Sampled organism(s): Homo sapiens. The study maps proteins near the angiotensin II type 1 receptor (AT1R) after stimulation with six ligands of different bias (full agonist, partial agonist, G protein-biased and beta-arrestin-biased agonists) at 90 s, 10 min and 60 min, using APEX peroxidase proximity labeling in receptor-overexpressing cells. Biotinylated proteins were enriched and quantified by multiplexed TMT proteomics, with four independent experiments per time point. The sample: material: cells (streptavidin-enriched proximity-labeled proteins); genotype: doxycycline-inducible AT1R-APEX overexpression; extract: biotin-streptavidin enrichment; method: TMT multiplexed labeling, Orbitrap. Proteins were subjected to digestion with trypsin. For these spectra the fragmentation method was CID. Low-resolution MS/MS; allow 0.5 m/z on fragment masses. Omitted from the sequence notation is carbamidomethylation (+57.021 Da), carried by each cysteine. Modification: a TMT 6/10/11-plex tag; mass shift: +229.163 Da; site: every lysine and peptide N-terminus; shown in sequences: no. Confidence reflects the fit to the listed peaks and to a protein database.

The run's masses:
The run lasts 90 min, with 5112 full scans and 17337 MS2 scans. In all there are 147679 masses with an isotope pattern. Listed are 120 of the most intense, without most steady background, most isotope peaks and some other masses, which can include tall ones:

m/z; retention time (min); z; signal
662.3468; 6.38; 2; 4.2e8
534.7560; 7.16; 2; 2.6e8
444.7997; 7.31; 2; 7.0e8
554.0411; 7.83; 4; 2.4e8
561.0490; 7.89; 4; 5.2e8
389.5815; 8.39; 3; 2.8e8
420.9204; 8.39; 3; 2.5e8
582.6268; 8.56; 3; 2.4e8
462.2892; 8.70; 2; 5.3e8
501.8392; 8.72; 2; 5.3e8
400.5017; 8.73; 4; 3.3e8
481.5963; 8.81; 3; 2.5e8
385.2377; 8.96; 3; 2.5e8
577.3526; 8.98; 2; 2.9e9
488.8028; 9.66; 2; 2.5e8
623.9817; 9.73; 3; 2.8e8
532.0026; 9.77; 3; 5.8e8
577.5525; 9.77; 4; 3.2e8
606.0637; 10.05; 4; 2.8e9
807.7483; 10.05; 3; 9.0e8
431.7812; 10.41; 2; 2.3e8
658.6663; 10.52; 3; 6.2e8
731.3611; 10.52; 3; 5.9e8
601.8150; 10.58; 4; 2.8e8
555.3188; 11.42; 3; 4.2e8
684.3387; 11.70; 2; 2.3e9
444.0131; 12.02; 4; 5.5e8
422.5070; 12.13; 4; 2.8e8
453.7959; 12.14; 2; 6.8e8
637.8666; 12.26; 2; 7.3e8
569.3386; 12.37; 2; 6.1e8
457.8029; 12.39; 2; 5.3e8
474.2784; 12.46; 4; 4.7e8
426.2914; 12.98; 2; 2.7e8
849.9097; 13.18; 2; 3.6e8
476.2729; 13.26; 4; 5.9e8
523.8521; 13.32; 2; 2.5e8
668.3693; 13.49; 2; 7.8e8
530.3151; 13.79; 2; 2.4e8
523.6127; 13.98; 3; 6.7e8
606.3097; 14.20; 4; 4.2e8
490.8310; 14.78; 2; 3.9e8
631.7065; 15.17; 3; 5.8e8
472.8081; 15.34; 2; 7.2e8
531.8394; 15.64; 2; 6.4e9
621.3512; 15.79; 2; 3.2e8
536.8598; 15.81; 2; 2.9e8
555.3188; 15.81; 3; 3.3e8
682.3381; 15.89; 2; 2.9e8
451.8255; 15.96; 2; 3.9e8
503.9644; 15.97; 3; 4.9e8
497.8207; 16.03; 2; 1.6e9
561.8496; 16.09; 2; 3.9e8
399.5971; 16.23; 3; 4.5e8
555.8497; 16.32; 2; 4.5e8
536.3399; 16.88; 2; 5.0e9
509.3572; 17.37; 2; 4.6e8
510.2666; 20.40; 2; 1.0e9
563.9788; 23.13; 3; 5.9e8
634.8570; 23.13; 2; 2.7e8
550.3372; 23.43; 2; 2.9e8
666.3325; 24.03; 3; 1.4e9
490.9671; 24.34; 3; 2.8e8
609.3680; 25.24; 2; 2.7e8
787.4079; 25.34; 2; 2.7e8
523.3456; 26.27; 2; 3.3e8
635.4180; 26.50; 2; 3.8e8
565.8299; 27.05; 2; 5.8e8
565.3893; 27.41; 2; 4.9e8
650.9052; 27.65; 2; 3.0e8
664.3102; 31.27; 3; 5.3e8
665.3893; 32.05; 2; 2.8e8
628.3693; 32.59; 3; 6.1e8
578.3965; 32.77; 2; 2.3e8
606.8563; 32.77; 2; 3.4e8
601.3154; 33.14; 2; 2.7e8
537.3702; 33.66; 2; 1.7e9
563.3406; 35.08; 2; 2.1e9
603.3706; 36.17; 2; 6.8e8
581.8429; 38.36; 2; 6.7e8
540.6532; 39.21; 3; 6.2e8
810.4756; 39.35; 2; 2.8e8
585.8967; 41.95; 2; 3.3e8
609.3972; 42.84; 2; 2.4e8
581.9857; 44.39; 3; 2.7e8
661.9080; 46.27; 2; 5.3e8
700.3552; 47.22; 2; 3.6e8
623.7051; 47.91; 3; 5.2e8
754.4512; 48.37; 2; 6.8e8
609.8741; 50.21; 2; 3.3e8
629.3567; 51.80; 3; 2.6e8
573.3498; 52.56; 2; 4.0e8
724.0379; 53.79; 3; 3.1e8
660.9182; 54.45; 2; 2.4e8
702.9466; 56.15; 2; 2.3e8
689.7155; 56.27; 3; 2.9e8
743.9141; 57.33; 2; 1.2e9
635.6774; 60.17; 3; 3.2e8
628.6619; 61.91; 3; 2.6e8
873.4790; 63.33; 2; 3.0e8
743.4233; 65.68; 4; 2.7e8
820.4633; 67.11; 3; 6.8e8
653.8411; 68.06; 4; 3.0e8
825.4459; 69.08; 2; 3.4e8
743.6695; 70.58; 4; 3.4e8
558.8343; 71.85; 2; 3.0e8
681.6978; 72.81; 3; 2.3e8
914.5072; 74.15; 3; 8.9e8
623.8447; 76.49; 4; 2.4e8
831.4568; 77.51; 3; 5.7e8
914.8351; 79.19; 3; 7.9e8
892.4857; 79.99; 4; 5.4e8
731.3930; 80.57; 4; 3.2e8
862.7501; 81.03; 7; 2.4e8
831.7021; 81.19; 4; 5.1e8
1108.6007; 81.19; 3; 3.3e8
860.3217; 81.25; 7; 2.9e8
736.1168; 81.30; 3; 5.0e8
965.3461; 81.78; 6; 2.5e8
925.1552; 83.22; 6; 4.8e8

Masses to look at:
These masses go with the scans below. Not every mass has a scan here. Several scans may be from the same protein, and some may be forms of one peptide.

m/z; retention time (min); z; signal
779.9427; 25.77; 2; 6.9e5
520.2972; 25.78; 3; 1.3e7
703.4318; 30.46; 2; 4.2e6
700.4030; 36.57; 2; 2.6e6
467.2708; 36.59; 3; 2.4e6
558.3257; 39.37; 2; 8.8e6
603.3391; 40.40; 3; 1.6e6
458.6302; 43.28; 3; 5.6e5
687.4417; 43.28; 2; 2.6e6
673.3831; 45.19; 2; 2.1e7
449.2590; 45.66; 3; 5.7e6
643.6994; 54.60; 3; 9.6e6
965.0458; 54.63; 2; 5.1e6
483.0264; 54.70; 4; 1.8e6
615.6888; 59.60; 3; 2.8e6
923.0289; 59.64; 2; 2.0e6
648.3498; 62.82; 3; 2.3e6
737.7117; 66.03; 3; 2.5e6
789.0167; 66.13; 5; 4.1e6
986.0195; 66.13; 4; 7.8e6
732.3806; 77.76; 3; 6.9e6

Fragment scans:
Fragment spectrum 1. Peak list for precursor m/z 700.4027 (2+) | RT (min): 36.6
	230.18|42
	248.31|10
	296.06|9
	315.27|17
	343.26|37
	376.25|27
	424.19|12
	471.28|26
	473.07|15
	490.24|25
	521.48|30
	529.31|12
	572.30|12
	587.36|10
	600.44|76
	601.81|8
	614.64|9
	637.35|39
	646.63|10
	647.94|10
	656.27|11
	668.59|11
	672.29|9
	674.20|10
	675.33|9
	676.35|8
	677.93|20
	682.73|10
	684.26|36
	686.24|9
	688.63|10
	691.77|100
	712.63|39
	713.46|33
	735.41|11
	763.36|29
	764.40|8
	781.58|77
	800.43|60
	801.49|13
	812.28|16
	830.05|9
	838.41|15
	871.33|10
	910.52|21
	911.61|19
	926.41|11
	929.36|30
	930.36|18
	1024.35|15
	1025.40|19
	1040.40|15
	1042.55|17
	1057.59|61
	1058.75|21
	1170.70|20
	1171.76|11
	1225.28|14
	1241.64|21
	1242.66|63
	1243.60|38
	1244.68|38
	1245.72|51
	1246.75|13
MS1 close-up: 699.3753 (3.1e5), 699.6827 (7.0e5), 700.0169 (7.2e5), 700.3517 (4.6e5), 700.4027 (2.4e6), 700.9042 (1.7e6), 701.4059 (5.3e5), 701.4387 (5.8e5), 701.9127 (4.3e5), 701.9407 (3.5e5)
Labelled peaks: [(315.27, "a1"), (343.26, "b1"), (376.25, "y1"), (471.28, "b2"), (490.24, "y2"), (529.31, "y6^2"), (572.30, "a3"), (600.44, "b3"), (637.35, "y3"), (691.77, "precursor-H2O^2"), (735.41, "a4"), (763.36, "b4"), (764.40, "b4 iso1"), (800.43, "y4"), (801.49, "y4 iso1"), (910.52, "b5"), (929.36, "y5"), (930.36, "y5 iso1"), (1057.59, "y6"), (1058.75, "y6 iso1")]
Sequences that fit:
1) LQEYFNK	confident, 99%

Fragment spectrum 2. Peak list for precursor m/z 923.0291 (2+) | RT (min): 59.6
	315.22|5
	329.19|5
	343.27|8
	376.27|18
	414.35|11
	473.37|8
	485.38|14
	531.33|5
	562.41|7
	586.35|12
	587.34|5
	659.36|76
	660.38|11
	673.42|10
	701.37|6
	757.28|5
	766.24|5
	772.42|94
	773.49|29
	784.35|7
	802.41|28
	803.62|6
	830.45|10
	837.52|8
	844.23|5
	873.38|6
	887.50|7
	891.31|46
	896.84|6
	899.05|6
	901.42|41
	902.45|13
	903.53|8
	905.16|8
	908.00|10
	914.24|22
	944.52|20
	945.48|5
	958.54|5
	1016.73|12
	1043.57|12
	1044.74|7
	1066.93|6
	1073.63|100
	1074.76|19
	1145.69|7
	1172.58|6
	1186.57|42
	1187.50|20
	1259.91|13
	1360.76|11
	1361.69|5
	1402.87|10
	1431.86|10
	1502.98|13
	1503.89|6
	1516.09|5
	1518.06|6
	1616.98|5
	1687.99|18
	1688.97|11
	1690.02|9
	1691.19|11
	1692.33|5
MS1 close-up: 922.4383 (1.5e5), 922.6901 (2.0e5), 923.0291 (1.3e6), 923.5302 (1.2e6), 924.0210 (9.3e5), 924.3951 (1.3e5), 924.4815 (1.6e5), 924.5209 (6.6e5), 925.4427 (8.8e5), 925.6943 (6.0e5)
Labelled peaks: [(315.22, "a1"), (343.27, "b1"), (376.27, "y1"), (414.35, "b2"), (485.38, "b3"), (562.41, "y2"), (586.35, "b4"), (587.34, "b4 iso1"), (659.36, "y3"), (660.38, "y3 iso1"), (673.42, "b5"), (772.42, "y4"), (773.49, "y4 iso1"), (784.35, "b6-H2O"), (802.41, "b6"), (887.50, "y5"), (901.42, "b7"), (902.45, "b7 iso1"), (914.24, "precursor-H2O^2"), (944.52, "y6"), (945.48, "y6 iso1"), (958.54, "b8"), (1043.57, "y7"), (1044.74, "y7 iso1"), (1073.63, "b9"), (1074.76, "b9 iso1"), (1172.58, "y8"), (1186.57, "b10"), (1187.50, "b10 iso1"), (1360.76, "y10"), (1361.69, "y10 iso1"), (1431.86, "y11"), (1502.98, "y12"), (1503.89, "y12 iso1")]
Sequences that fit:
1) LAATSEVGDLPWK	confident, 99%

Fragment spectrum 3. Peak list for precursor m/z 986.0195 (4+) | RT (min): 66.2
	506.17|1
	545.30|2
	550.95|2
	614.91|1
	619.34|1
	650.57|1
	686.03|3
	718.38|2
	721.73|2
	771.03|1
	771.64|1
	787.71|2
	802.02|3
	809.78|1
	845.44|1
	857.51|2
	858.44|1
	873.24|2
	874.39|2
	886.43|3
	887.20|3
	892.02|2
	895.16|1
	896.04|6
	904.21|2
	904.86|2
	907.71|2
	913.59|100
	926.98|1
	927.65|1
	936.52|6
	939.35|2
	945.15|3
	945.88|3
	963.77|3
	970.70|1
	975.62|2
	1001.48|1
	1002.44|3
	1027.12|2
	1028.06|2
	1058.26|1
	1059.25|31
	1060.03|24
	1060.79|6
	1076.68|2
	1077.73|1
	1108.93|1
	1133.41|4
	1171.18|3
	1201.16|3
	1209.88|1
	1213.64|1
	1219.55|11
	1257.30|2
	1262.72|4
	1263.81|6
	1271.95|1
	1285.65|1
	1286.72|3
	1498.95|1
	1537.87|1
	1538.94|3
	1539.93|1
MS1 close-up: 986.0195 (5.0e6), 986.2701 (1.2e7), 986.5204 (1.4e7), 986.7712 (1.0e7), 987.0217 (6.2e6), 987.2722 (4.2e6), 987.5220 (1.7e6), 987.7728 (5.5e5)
Labelled peaks: [(550.95, "b7^2"), (686.03, "b10^2"), (945.15, "b15^2"), (1059.25, "b17^2")]
Sequences that fit:
1) LYLVRPEQAAACSTVLDPNVLVTCNRPEQEIR	confident, 99%

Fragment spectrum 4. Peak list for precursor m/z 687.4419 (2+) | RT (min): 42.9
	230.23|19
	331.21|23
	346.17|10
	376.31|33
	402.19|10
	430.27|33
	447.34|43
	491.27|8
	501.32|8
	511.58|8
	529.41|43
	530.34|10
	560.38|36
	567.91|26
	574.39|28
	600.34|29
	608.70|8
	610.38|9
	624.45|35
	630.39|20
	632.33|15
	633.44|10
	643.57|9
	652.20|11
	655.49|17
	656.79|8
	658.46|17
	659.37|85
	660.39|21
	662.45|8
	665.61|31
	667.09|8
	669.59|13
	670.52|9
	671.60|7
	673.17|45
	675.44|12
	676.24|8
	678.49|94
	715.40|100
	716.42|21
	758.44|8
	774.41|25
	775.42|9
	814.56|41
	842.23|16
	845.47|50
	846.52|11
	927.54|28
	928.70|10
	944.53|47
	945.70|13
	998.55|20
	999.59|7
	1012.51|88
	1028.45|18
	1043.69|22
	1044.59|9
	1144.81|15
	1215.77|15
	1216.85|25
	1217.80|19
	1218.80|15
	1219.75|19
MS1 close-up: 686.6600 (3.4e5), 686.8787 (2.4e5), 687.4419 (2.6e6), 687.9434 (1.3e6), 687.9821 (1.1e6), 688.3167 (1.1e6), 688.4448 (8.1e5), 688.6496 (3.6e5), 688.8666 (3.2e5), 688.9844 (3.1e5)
Labelled peaks: [(331.21, "b1"), (376.31, "y1"), (402.19, "a2"), (430.27, "b2"), (447.34, "y2"), (501.32, "a3"), (529.41, "b3"), (530.34, "b3 iso1"), (560.38, "y3"), (600.34, "b4"), (659.37, "y4"), (660.39, "y4 iso1"), (678.49, "precursor-H2O^2"), (715.40, "b5"), (716.42, "b5 iso1"), (774.41, "y5"), (775.42, "y5 iso1"), (814.56, "b6"), (845.47, "y6"), (846.52, "y6 iso1"), (927.54, "b7"), (928.70, "b7 iso1"), (944.53, "y7"), (945.70, "y7 iso1"), (998.55, "b8"), (999.59, "b8 iso1"), (1043.69, "y8"), (1044.59, "y8 iso1")]
Sequences that fit:
1) TVVADVLAK	confident, 99%

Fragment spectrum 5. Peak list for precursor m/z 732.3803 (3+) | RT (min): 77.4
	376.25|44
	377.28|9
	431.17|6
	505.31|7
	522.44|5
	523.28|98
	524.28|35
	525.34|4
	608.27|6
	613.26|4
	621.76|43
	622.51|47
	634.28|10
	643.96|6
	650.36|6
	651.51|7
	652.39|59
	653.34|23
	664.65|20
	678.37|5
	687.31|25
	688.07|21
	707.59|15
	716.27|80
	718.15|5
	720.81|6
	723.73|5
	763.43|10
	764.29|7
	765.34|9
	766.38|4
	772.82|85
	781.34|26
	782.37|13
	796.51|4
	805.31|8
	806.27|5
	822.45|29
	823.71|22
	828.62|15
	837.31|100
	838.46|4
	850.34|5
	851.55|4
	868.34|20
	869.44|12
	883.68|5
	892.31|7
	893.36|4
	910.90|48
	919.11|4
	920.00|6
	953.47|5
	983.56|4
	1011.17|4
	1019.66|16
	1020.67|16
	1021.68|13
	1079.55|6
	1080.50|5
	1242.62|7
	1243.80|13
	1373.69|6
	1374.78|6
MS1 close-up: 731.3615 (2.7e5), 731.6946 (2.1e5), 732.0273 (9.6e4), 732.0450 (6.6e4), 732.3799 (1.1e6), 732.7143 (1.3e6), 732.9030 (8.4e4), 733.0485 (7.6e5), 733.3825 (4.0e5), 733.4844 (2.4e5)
Labelled peaks: [(376.25, "y1"), (523.28, "y2"), (524.28, "y2 iso1"), (621.76, "b8^2"), (634.28, "b3"), (652.39, "y3"), (653.34, "y3 iso1"), (664.65, "y9^2"), (678.37, "b9-H2O^2"), (687.31, "b9^2"), (716.27, "b10^2"), (763.43, "b11-H2O^2 or b4-H2O"), (765.34, "y4"), (766.38, "y4 iso1"), (772.82, "b11^2"), (781.34, "b4 or y11^2"), (822.45, "y5"), (837.31, "b12^2"), (850.34, "b5-H2O"), (868.34, "b5"), (869.44, "b5 iso1"), (910.90, "b13^2"), (953.47, "y6"), (1079.55, "b7"), (1080.50, "b7 iso1"), (1242.62, "b8"), (1373.69, "b9"), (1374.78, "b9 iso1")]
Sequences that fit:
1) FQEFSPNYMGLEFK	confident, 99%

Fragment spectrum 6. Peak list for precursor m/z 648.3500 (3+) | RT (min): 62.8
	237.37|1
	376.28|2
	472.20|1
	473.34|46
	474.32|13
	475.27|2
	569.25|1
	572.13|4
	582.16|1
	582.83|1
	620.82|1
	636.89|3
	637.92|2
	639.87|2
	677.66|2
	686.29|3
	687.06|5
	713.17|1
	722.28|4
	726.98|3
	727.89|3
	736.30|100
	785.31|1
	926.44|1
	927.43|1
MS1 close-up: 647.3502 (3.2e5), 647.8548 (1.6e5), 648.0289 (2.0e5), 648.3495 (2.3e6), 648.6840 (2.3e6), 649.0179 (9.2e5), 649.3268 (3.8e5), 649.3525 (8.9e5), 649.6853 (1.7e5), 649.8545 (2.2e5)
Labelled peaks: [(376.28, "y1"), (473.34, "y2"), (474.32, "y2 iso1"), (726.98, "b10-H2O^2"), (736.30, "b10^2")]
Sequences that fit:
1) LYCFLDTDNVPK	fairly confident, 90%

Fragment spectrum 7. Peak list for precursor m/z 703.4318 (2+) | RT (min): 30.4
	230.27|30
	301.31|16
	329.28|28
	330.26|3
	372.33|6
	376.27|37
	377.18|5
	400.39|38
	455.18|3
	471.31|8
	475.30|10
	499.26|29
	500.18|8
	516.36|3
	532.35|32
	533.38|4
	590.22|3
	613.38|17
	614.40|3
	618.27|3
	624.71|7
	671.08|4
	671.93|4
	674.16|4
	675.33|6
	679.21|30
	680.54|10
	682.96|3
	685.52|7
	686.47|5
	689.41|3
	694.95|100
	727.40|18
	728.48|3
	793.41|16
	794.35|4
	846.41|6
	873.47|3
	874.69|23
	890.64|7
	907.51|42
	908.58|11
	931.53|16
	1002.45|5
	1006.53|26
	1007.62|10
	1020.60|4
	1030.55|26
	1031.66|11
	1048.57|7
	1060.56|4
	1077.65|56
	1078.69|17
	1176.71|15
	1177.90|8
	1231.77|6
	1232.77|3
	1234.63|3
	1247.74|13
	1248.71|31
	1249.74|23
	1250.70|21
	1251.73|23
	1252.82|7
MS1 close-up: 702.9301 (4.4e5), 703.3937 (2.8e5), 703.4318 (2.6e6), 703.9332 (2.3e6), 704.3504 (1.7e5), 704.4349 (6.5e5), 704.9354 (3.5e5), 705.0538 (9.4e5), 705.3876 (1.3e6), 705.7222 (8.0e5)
Labelled peaks: [(301.31, "a1"), (329.28, "b1"), (372.33, "a2"), (376.27, "y1"), (377.18, "y1 iso1"), (400.39, "b2"), (471.31, "a3"), (475.30, "y2"), (499.26, "b3"), (500.18, "b3 iso1"), (532.35, "y3"), (533.38, "y3 iso1"), (613.38, "b4"), (614.40, "b4 iso1"), (727.40, "b5"), (728.48, "b5 iso1"), (793.41, "y5"), (794.35, "y5 iso1"), (846.41, "a6"), (907.51, "y6"), (908.58, "y6 iso1"), (931.53, "b7"), (1006.53, "y7"), (1007.62, "y7 iso1"), (1030.55, "b8"), (1031.66, "b8 iso1"), (1060.56, "y8-NH3"), (1077.65, "y8"), (1078.69, "y8 iso1")]
Sequences that fit:
1) VAVNNFGVK	confident, 99%

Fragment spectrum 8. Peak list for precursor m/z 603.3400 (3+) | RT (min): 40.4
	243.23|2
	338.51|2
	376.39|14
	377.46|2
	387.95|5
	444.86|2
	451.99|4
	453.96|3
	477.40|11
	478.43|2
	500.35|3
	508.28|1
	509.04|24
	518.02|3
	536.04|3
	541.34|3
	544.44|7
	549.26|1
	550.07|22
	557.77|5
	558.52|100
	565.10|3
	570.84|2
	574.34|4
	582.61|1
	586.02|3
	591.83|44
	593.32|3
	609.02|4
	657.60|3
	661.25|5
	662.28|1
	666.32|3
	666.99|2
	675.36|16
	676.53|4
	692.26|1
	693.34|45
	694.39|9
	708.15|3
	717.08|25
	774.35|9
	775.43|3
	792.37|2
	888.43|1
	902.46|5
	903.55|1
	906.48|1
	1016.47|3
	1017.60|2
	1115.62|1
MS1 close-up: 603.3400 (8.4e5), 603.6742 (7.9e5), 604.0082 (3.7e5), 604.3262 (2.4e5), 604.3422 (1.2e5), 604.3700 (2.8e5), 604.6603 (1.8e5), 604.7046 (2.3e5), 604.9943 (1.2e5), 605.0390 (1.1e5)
Labelled peaks: [(376.39, "y1"), (377.46, "y1 iso1"), (444.86, "y6-H2O^2"), (453.96, "y6^2"), (477.40, "y2"), (478.43, "y2 iso1"), (509.04, "b7^2 or y7-H2O^2"), (518.02, "y7^2"), (558.52, "b8^2"), (609.02, "b9^2"), (661.25, "b4"), (662.28, "b4 iso1"), (666.32, "b10^2"), (675.36, "y4-H2O"), (676.53, "y4-H2O iso1"), (693.34, "y4"), (694.39, "y4 iso1"), (717.08, "b11^2"), (774.35, "b5"), (792.37, "y5"), (902.46, "b6"), (903.55, "b6 iso1"), (906.48, "y6"), (1016.47, "b7"), (1017.60, "b7 iso1"), (1115.62, "b8")]
Sequences that fit:
1) WSSAIQNVTDTK	fairly confident, 90%

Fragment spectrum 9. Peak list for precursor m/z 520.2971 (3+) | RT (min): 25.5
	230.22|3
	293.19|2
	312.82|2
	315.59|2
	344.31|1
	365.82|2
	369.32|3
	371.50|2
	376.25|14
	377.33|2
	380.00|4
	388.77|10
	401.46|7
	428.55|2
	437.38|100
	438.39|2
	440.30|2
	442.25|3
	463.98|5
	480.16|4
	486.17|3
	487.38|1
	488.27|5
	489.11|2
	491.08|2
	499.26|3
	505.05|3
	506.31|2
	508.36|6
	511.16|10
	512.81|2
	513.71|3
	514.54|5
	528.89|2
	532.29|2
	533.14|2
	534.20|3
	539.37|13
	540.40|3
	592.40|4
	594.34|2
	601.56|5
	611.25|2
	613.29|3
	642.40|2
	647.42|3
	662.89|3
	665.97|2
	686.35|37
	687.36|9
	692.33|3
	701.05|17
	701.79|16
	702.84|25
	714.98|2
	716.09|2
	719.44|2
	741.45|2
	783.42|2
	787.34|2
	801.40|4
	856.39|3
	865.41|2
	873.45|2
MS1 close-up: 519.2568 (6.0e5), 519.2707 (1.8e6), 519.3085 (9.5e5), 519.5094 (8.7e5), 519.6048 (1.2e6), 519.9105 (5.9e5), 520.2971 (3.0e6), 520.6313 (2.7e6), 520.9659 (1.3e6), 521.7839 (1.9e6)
Labelled peaks: [(376.25, "y1"), (377.33, "y1 iso1"), (437.38, "b5^2"), (511.16, "b6^2"), (539.37, "y2"), (540.40, "y2 iso1"), (592.40, "b7^2"), (613.29, "b3-NH3"), (686.35, "y3"), (687.36, "y3 iso1"), (801.40, "y4")]
Sequences that fit:
1) RPFQDFYK	confident, 99%

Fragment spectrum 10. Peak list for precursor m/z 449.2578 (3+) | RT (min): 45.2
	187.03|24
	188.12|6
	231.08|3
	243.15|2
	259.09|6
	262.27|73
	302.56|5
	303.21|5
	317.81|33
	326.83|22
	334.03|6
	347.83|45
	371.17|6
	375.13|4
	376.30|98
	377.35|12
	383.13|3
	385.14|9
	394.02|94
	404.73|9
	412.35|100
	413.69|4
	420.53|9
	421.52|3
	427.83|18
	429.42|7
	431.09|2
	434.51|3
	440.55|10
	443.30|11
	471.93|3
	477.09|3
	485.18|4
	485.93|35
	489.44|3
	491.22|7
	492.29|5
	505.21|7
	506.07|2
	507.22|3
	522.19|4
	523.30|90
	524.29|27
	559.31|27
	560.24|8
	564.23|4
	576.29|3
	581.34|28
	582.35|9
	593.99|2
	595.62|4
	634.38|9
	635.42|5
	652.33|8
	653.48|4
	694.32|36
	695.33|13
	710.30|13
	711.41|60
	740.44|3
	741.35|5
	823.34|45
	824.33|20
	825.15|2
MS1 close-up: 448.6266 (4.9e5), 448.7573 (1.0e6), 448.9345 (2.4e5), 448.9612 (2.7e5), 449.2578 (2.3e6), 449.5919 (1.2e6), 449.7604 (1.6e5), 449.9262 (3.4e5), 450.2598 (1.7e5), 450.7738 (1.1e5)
Against scan 5, the neutral mass is about 849.37 Da lighter. Shared peaks include scan 5's y1, y2 and y3. Shifted by that mass, divided by the ion's charge: that scan's b11^2 to 347.83 (b4^2 here), b12^2 to 412.35 (b5^2 here), b13^2 to 485.93 (b6^2 here).
Labelled peaks: [(262.27, "y2^2"), (326.83, "y3^2"), (347.83, "b4^2"), (376.30, "y1"), (377.35, "y1 iso1"), (412.35, "b5^2"), (443.30, "precursor-H2O^3"), (485.93, "b6^2"), (523.30, "y2"), (581.34, "b3"), (582.35, "b3 iso1"), (634.38, "y3-H2O"), (652.33, "y3"), (653.48, "y3 iso1"), (694.32, "b4"), (695.33, "b4 iso1"), (823.34, "b5"), (824.33, "b5 iso1")]
Sequences that fit:
1) YMGLEFK	confident, 99%

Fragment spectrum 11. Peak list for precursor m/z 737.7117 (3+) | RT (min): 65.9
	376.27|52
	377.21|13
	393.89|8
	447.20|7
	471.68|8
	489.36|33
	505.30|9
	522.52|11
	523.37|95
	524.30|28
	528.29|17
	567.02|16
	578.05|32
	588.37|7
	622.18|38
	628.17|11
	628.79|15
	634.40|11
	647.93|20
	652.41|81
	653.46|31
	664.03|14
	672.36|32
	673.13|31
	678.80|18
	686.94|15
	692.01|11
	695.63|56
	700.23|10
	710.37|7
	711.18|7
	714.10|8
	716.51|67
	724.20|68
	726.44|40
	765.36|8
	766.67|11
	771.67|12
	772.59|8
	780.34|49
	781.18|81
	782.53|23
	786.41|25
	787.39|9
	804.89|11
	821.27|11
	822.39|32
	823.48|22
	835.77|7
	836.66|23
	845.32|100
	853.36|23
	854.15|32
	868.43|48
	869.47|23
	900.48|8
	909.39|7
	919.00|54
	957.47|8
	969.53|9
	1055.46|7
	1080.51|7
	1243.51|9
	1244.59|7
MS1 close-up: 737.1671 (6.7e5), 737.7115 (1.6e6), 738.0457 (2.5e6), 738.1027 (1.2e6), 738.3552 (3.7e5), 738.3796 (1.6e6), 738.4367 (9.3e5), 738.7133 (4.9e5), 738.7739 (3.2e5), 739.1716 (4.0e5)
Relative to scan 5, the neutral mass is about 15.99 Da heavier. The peaks in common include scan 5's b5, b8^2, y1, y2, y3, y4 and y5. Moved by the same mass, divided by the ion's charge: scan 5's b9^2 to 695.63, b10^2 to 724.20, b11^2 to 780.34, y6 to 969.53, y9^2 to 672.36.
Labelled peaks: [(376.27, "y1"), (505.30, "b2"), (523.37, "y2"), (524.30, "y2 iso1"), (567.02, "y7^2"), (622.18, "b8^2"), (634.40, "b3 or y3-H2O"), (652.41, "y3"), (653.46, "y3 iso1"), (672.36, "y9^2"), (695.63, "b9^2"), (724.20, "b10^2"), (765.36, "y4"), (780.34, "b11^2"), (822.39, "y5"), (823.48, "y5 iso1"), (835.77, "b12-H2O^2"), (854.15, "y12^2"), (868.43, "b5"), (869.47, "b5 iso1"), (969.53, "y6")]
Sequences that fit:
1) FQEFSPNYM[Oxidation]GLEFK	confident, 99%

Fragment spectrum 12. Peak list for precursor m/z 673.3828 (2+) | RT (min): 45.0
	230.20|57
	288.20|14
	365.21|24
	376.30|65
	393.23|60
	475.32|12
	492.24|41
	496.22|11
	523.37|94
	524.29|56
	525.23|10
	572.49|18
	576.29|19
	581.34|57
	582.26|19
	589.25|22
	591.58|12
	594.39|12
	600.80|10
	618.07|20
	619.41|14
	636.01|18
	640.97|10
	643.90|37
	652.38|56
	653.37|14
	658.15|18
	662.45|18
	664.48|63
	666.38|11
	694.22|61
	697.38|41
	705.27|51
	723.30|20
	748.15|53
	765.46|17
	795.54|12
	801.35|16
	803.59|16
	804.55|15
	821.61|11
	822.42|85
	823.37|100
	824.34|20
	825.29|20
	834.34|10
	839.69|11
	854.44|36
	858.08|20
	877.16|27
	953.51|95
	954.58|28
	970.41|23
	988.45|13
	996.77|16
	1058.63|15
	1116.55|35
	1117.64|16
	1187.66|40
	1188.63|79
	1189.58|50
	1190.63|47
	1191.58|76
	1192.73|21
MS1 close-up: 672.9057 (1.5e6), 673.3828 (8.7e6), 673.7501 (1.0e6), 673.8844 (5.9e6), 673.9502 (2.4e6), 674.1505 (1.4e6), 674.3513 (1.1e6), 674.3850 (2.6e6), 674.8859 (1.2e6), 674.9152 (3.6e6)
Same neutral mass as scan 10, in a different charge state and at about the same time. Shared peaks include scan 10's b3, b5, y1, y2 and y3.
Labelled peaks: [(365.21, "a1"), (376.30, "y1"), (393.23, "b1"), (496.22, "a2"), (523.37, "y2"), (581.34, "b3"), (582.26, "b3 iso1"), (652.38, "y3"), (653.37, "y3 iso1"), (664.48, "precursor-H2O^2"), (666.38, "a4"), (765.46, "y4"), (822.42, "y5"), (823.37, "b5"), (824.34, "b5 iso1"), (953.51, "y6"), (954.58, "y6 iso1"), (970.41, "b6")]
Sequences that fit:
1) YMGLEFK	confident, 99%

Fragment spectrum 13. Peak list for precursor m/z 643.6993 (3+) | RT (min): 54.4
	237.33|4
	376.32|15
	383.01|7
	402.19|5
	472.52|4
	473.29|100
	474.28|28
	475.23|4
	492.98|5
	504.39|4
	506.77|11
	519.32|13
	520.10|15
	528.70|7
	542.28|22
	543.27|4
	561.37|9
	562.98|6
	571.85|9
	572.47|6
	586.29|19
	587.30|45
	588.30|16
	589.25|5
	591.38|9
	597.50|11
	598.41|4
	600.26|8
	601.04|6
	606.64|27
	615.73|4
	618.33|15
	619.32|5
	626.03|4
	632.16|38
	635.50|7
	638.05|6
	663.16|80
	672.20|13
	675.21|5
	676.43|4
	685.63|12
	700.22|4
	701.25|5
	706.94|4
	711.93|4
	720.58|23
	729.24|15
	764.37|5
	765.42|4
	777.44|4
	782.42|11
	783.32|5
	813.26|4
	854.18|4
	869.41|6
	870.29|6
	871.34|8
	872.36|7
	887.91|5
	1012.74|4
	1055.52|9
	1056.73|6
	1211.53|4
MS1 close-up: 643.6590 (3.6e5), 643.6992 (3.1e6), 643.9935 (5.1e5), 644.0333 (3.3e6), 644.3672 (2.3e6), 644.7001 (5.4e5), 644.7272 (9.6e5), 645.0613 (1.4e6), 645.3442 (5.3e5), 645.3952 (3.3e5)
Labelled peaks: [(376.32, "y1"), (473.29, "y2"), (474.28, "y2 iso1"), (519.32, "b7-H2O^2"), (571.85, "b8^2"), (586.29, "b3"), (587.30, "y3"), (588.30, "y3 iso1"), (672.20, "y10^2 or b10^2"), (729.24, "b11^2"), (764.37, "b5-H2O"), (777.44, "b12^2"), (782.42, "b5"), (783.32, "b5 iso1"), (869.41, "b6"), (1055.52, "b7")]
Sequences that fit:
1) NLEPVSWSSLNPK	confident, 99%

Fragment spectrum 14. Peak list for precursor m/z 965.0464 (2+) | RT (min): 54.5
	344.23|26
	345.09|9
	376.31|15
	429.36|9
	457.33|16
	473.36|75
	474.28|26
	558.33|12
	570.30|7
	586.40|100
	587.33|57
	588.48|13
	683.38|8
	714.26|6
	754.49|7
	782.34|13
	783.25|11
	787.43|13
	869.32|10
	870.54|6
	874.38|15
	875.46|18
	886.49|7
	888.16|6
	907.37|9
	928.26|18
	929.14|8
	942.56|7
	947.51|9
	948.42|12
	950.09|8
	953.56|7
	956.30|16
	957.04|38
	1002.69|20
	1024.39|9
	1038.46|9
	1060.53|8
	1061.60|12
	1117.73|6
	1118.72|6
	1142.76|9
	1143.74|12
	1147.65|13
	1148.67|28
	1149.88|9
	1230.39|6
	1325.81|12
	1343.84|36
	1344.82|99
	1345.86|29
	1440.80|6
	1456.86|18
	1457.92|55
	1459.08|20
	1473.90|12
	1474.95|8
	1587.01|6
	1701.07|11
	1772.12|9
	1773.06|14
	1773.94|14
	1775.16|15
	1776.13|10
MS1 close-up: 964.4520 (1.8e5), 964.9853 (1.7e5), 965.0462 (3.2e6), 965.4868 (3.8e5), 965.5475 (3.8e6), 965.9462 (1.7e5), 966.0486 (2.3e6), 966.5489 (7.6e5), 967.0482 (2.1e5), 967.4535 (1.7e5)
Same neutral mass as scan 13, in a different charge state and at about the same time. The peaks in common include that scan's b3, y1 and y2.
Labelled peaks: [(344.23, "b1"), (376.31, "y1"), (429.36, "a2"), (457.33, "b2"), (473.36, "y2"), (474.28, "y2 iso1"), (558.33, "a3"), (570.30, "y3-NH3"), (586.40, "b3"), (683.38, "b4"), (754.49, "a5"), (787.43, "y5"), (956.30, "precursor-H2O^2"), (1060.53, "y7"), (1142.76, "b8"), (1147.65, "y8"), (1325.81, "y10-H2O or b10-NH3"), (1343.84, "y10"), (1456.86, "b11")]
Sequences that fit:
1) NLEPVSWSSLNPK	confident, 99%

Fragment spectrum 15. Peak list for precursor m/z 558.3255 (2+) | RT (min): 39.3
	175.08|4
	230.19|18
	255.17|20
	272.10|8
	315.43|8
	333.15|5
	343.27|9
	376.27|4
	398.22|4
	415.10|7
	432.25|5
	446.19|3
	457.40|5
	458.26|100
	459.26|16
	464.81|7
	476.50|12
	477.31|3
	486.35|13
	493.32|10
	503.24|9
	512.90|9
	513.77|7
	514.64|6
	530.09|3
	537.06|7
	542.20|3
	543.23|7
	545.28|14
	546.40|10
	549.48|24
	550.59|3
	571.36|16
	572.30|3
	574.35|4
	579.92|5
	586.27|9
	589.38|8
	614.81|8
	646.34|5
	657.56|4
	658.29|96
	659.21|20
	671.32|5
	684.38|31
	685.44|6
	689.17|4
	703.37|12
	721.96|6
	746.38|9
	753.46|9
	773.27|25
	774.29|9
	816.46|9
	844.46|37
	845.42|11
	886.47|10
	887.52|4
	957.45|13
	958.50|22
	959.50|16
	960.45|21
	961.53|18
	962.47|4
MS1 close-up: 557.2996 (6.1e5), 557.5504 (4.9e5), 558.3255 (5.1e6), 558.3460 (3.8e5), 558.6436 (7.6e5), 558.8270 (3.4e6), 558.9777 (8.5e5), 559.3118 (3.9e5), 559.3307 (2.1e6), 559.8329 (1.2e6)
Labelled peaks: [(175.08, "y1"), (255.17, "y2-NH3"), (272.10, "y2"), (343.27, "b1"), (415.10, "y3-NH3"), (432.25, "y3"), (458.26, "b2"), (459.26, "b2 iso1"), (545.28, "y4"), (549.48, "precursor-H2O^2"), (571.36, "b3"), (572.30, "b3 iso1"), (658.29, "y5"), (659.21, "y5 iso1"), (684.38, "b4"), (685.44, "b4 iso1"), (773.27, "y6"), (774.29, "y6 iso1"), (816.46, "a5"), (844.46, "b5"), (845.42, "b5 iso1")]
Sequences that fit:
1) LDIICPR	leaning, 65%
2) LDLLCPR	doubtful, 30%
These differ only by I and L, which have the same mass.

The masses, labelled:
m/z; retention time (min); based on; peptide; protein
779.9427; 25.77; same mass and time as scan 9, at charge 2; RPFQDFYK; MYO10
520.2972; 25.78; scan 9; RPFQDFYK; MYO10
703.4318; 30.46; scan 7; VAVNNFGVK; MYO10
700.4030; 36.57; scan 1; LQEYFNK; MYO10
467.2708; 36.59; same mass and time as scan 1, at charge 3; LQEYFNK; MYO10
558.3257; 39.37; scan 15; LDIICPR (I or L uncertain); EFNB1 (or a close relative)
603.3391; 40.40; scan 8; WSSAIQNVTDTK; MYO10
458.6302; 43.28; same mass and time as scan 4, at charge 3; TVVADVLAK; MYO10
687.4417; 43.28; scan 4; TVVADVLAK; MYO10
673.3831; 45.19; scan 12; YMGLEFK; EFNB1
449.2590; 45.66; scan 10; YMGLEFK; EFNB1
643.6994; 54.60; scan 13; NLEPVSWSSLNPK; EFNB1
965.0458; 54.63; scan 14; NLEPVSWSSLNPK; EFNB1
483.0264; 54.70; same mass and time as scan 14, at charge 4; NLEPVSWSSLNPK; EFNB1
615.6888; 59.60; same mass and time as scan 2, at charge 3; LAATSEVGDLPWK; MYO10
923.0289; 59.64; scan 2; LAATSEVGDLPWK; MYO10
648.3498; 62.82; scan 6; LYCFLDTDNVPK; MYO10
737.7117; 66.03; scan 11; FQEFSPNYM[Oxidation]GLEFK; EFNB1
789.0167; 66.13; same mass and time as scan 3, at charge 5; LYLVRPEQAAACSTVLDPNVLVTCNRPEQEIR; EFNB1
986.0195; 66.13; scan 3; LYLVRPEQAAACSTVLDPNVLVTCNRPEQEIR; EFNB1
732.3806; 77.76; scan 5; FQEFSPNYMGLEFK; EFNB1

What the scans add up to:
- Scans 1, 2, 4, 6, 7, 8 and 9: 7 peptides of Unconventional myosin-X (MYO10, Q9HD67). These scans cover residues 458-464, 539-547, 677-684, 1488-1499, 1759-1767, 1771-1783 and 1788-1799 of its 2058 residues.
- Scans 3, 5, 10, 11, 12, 13, 14 and 15: 5 peptides of Ephrin-B1 (EFNB1, P98172). These scans cover residues 31-43, 60-66, 78-109 and 114-127 of its 346 residues. 1 of the peptides could also come from a close relative.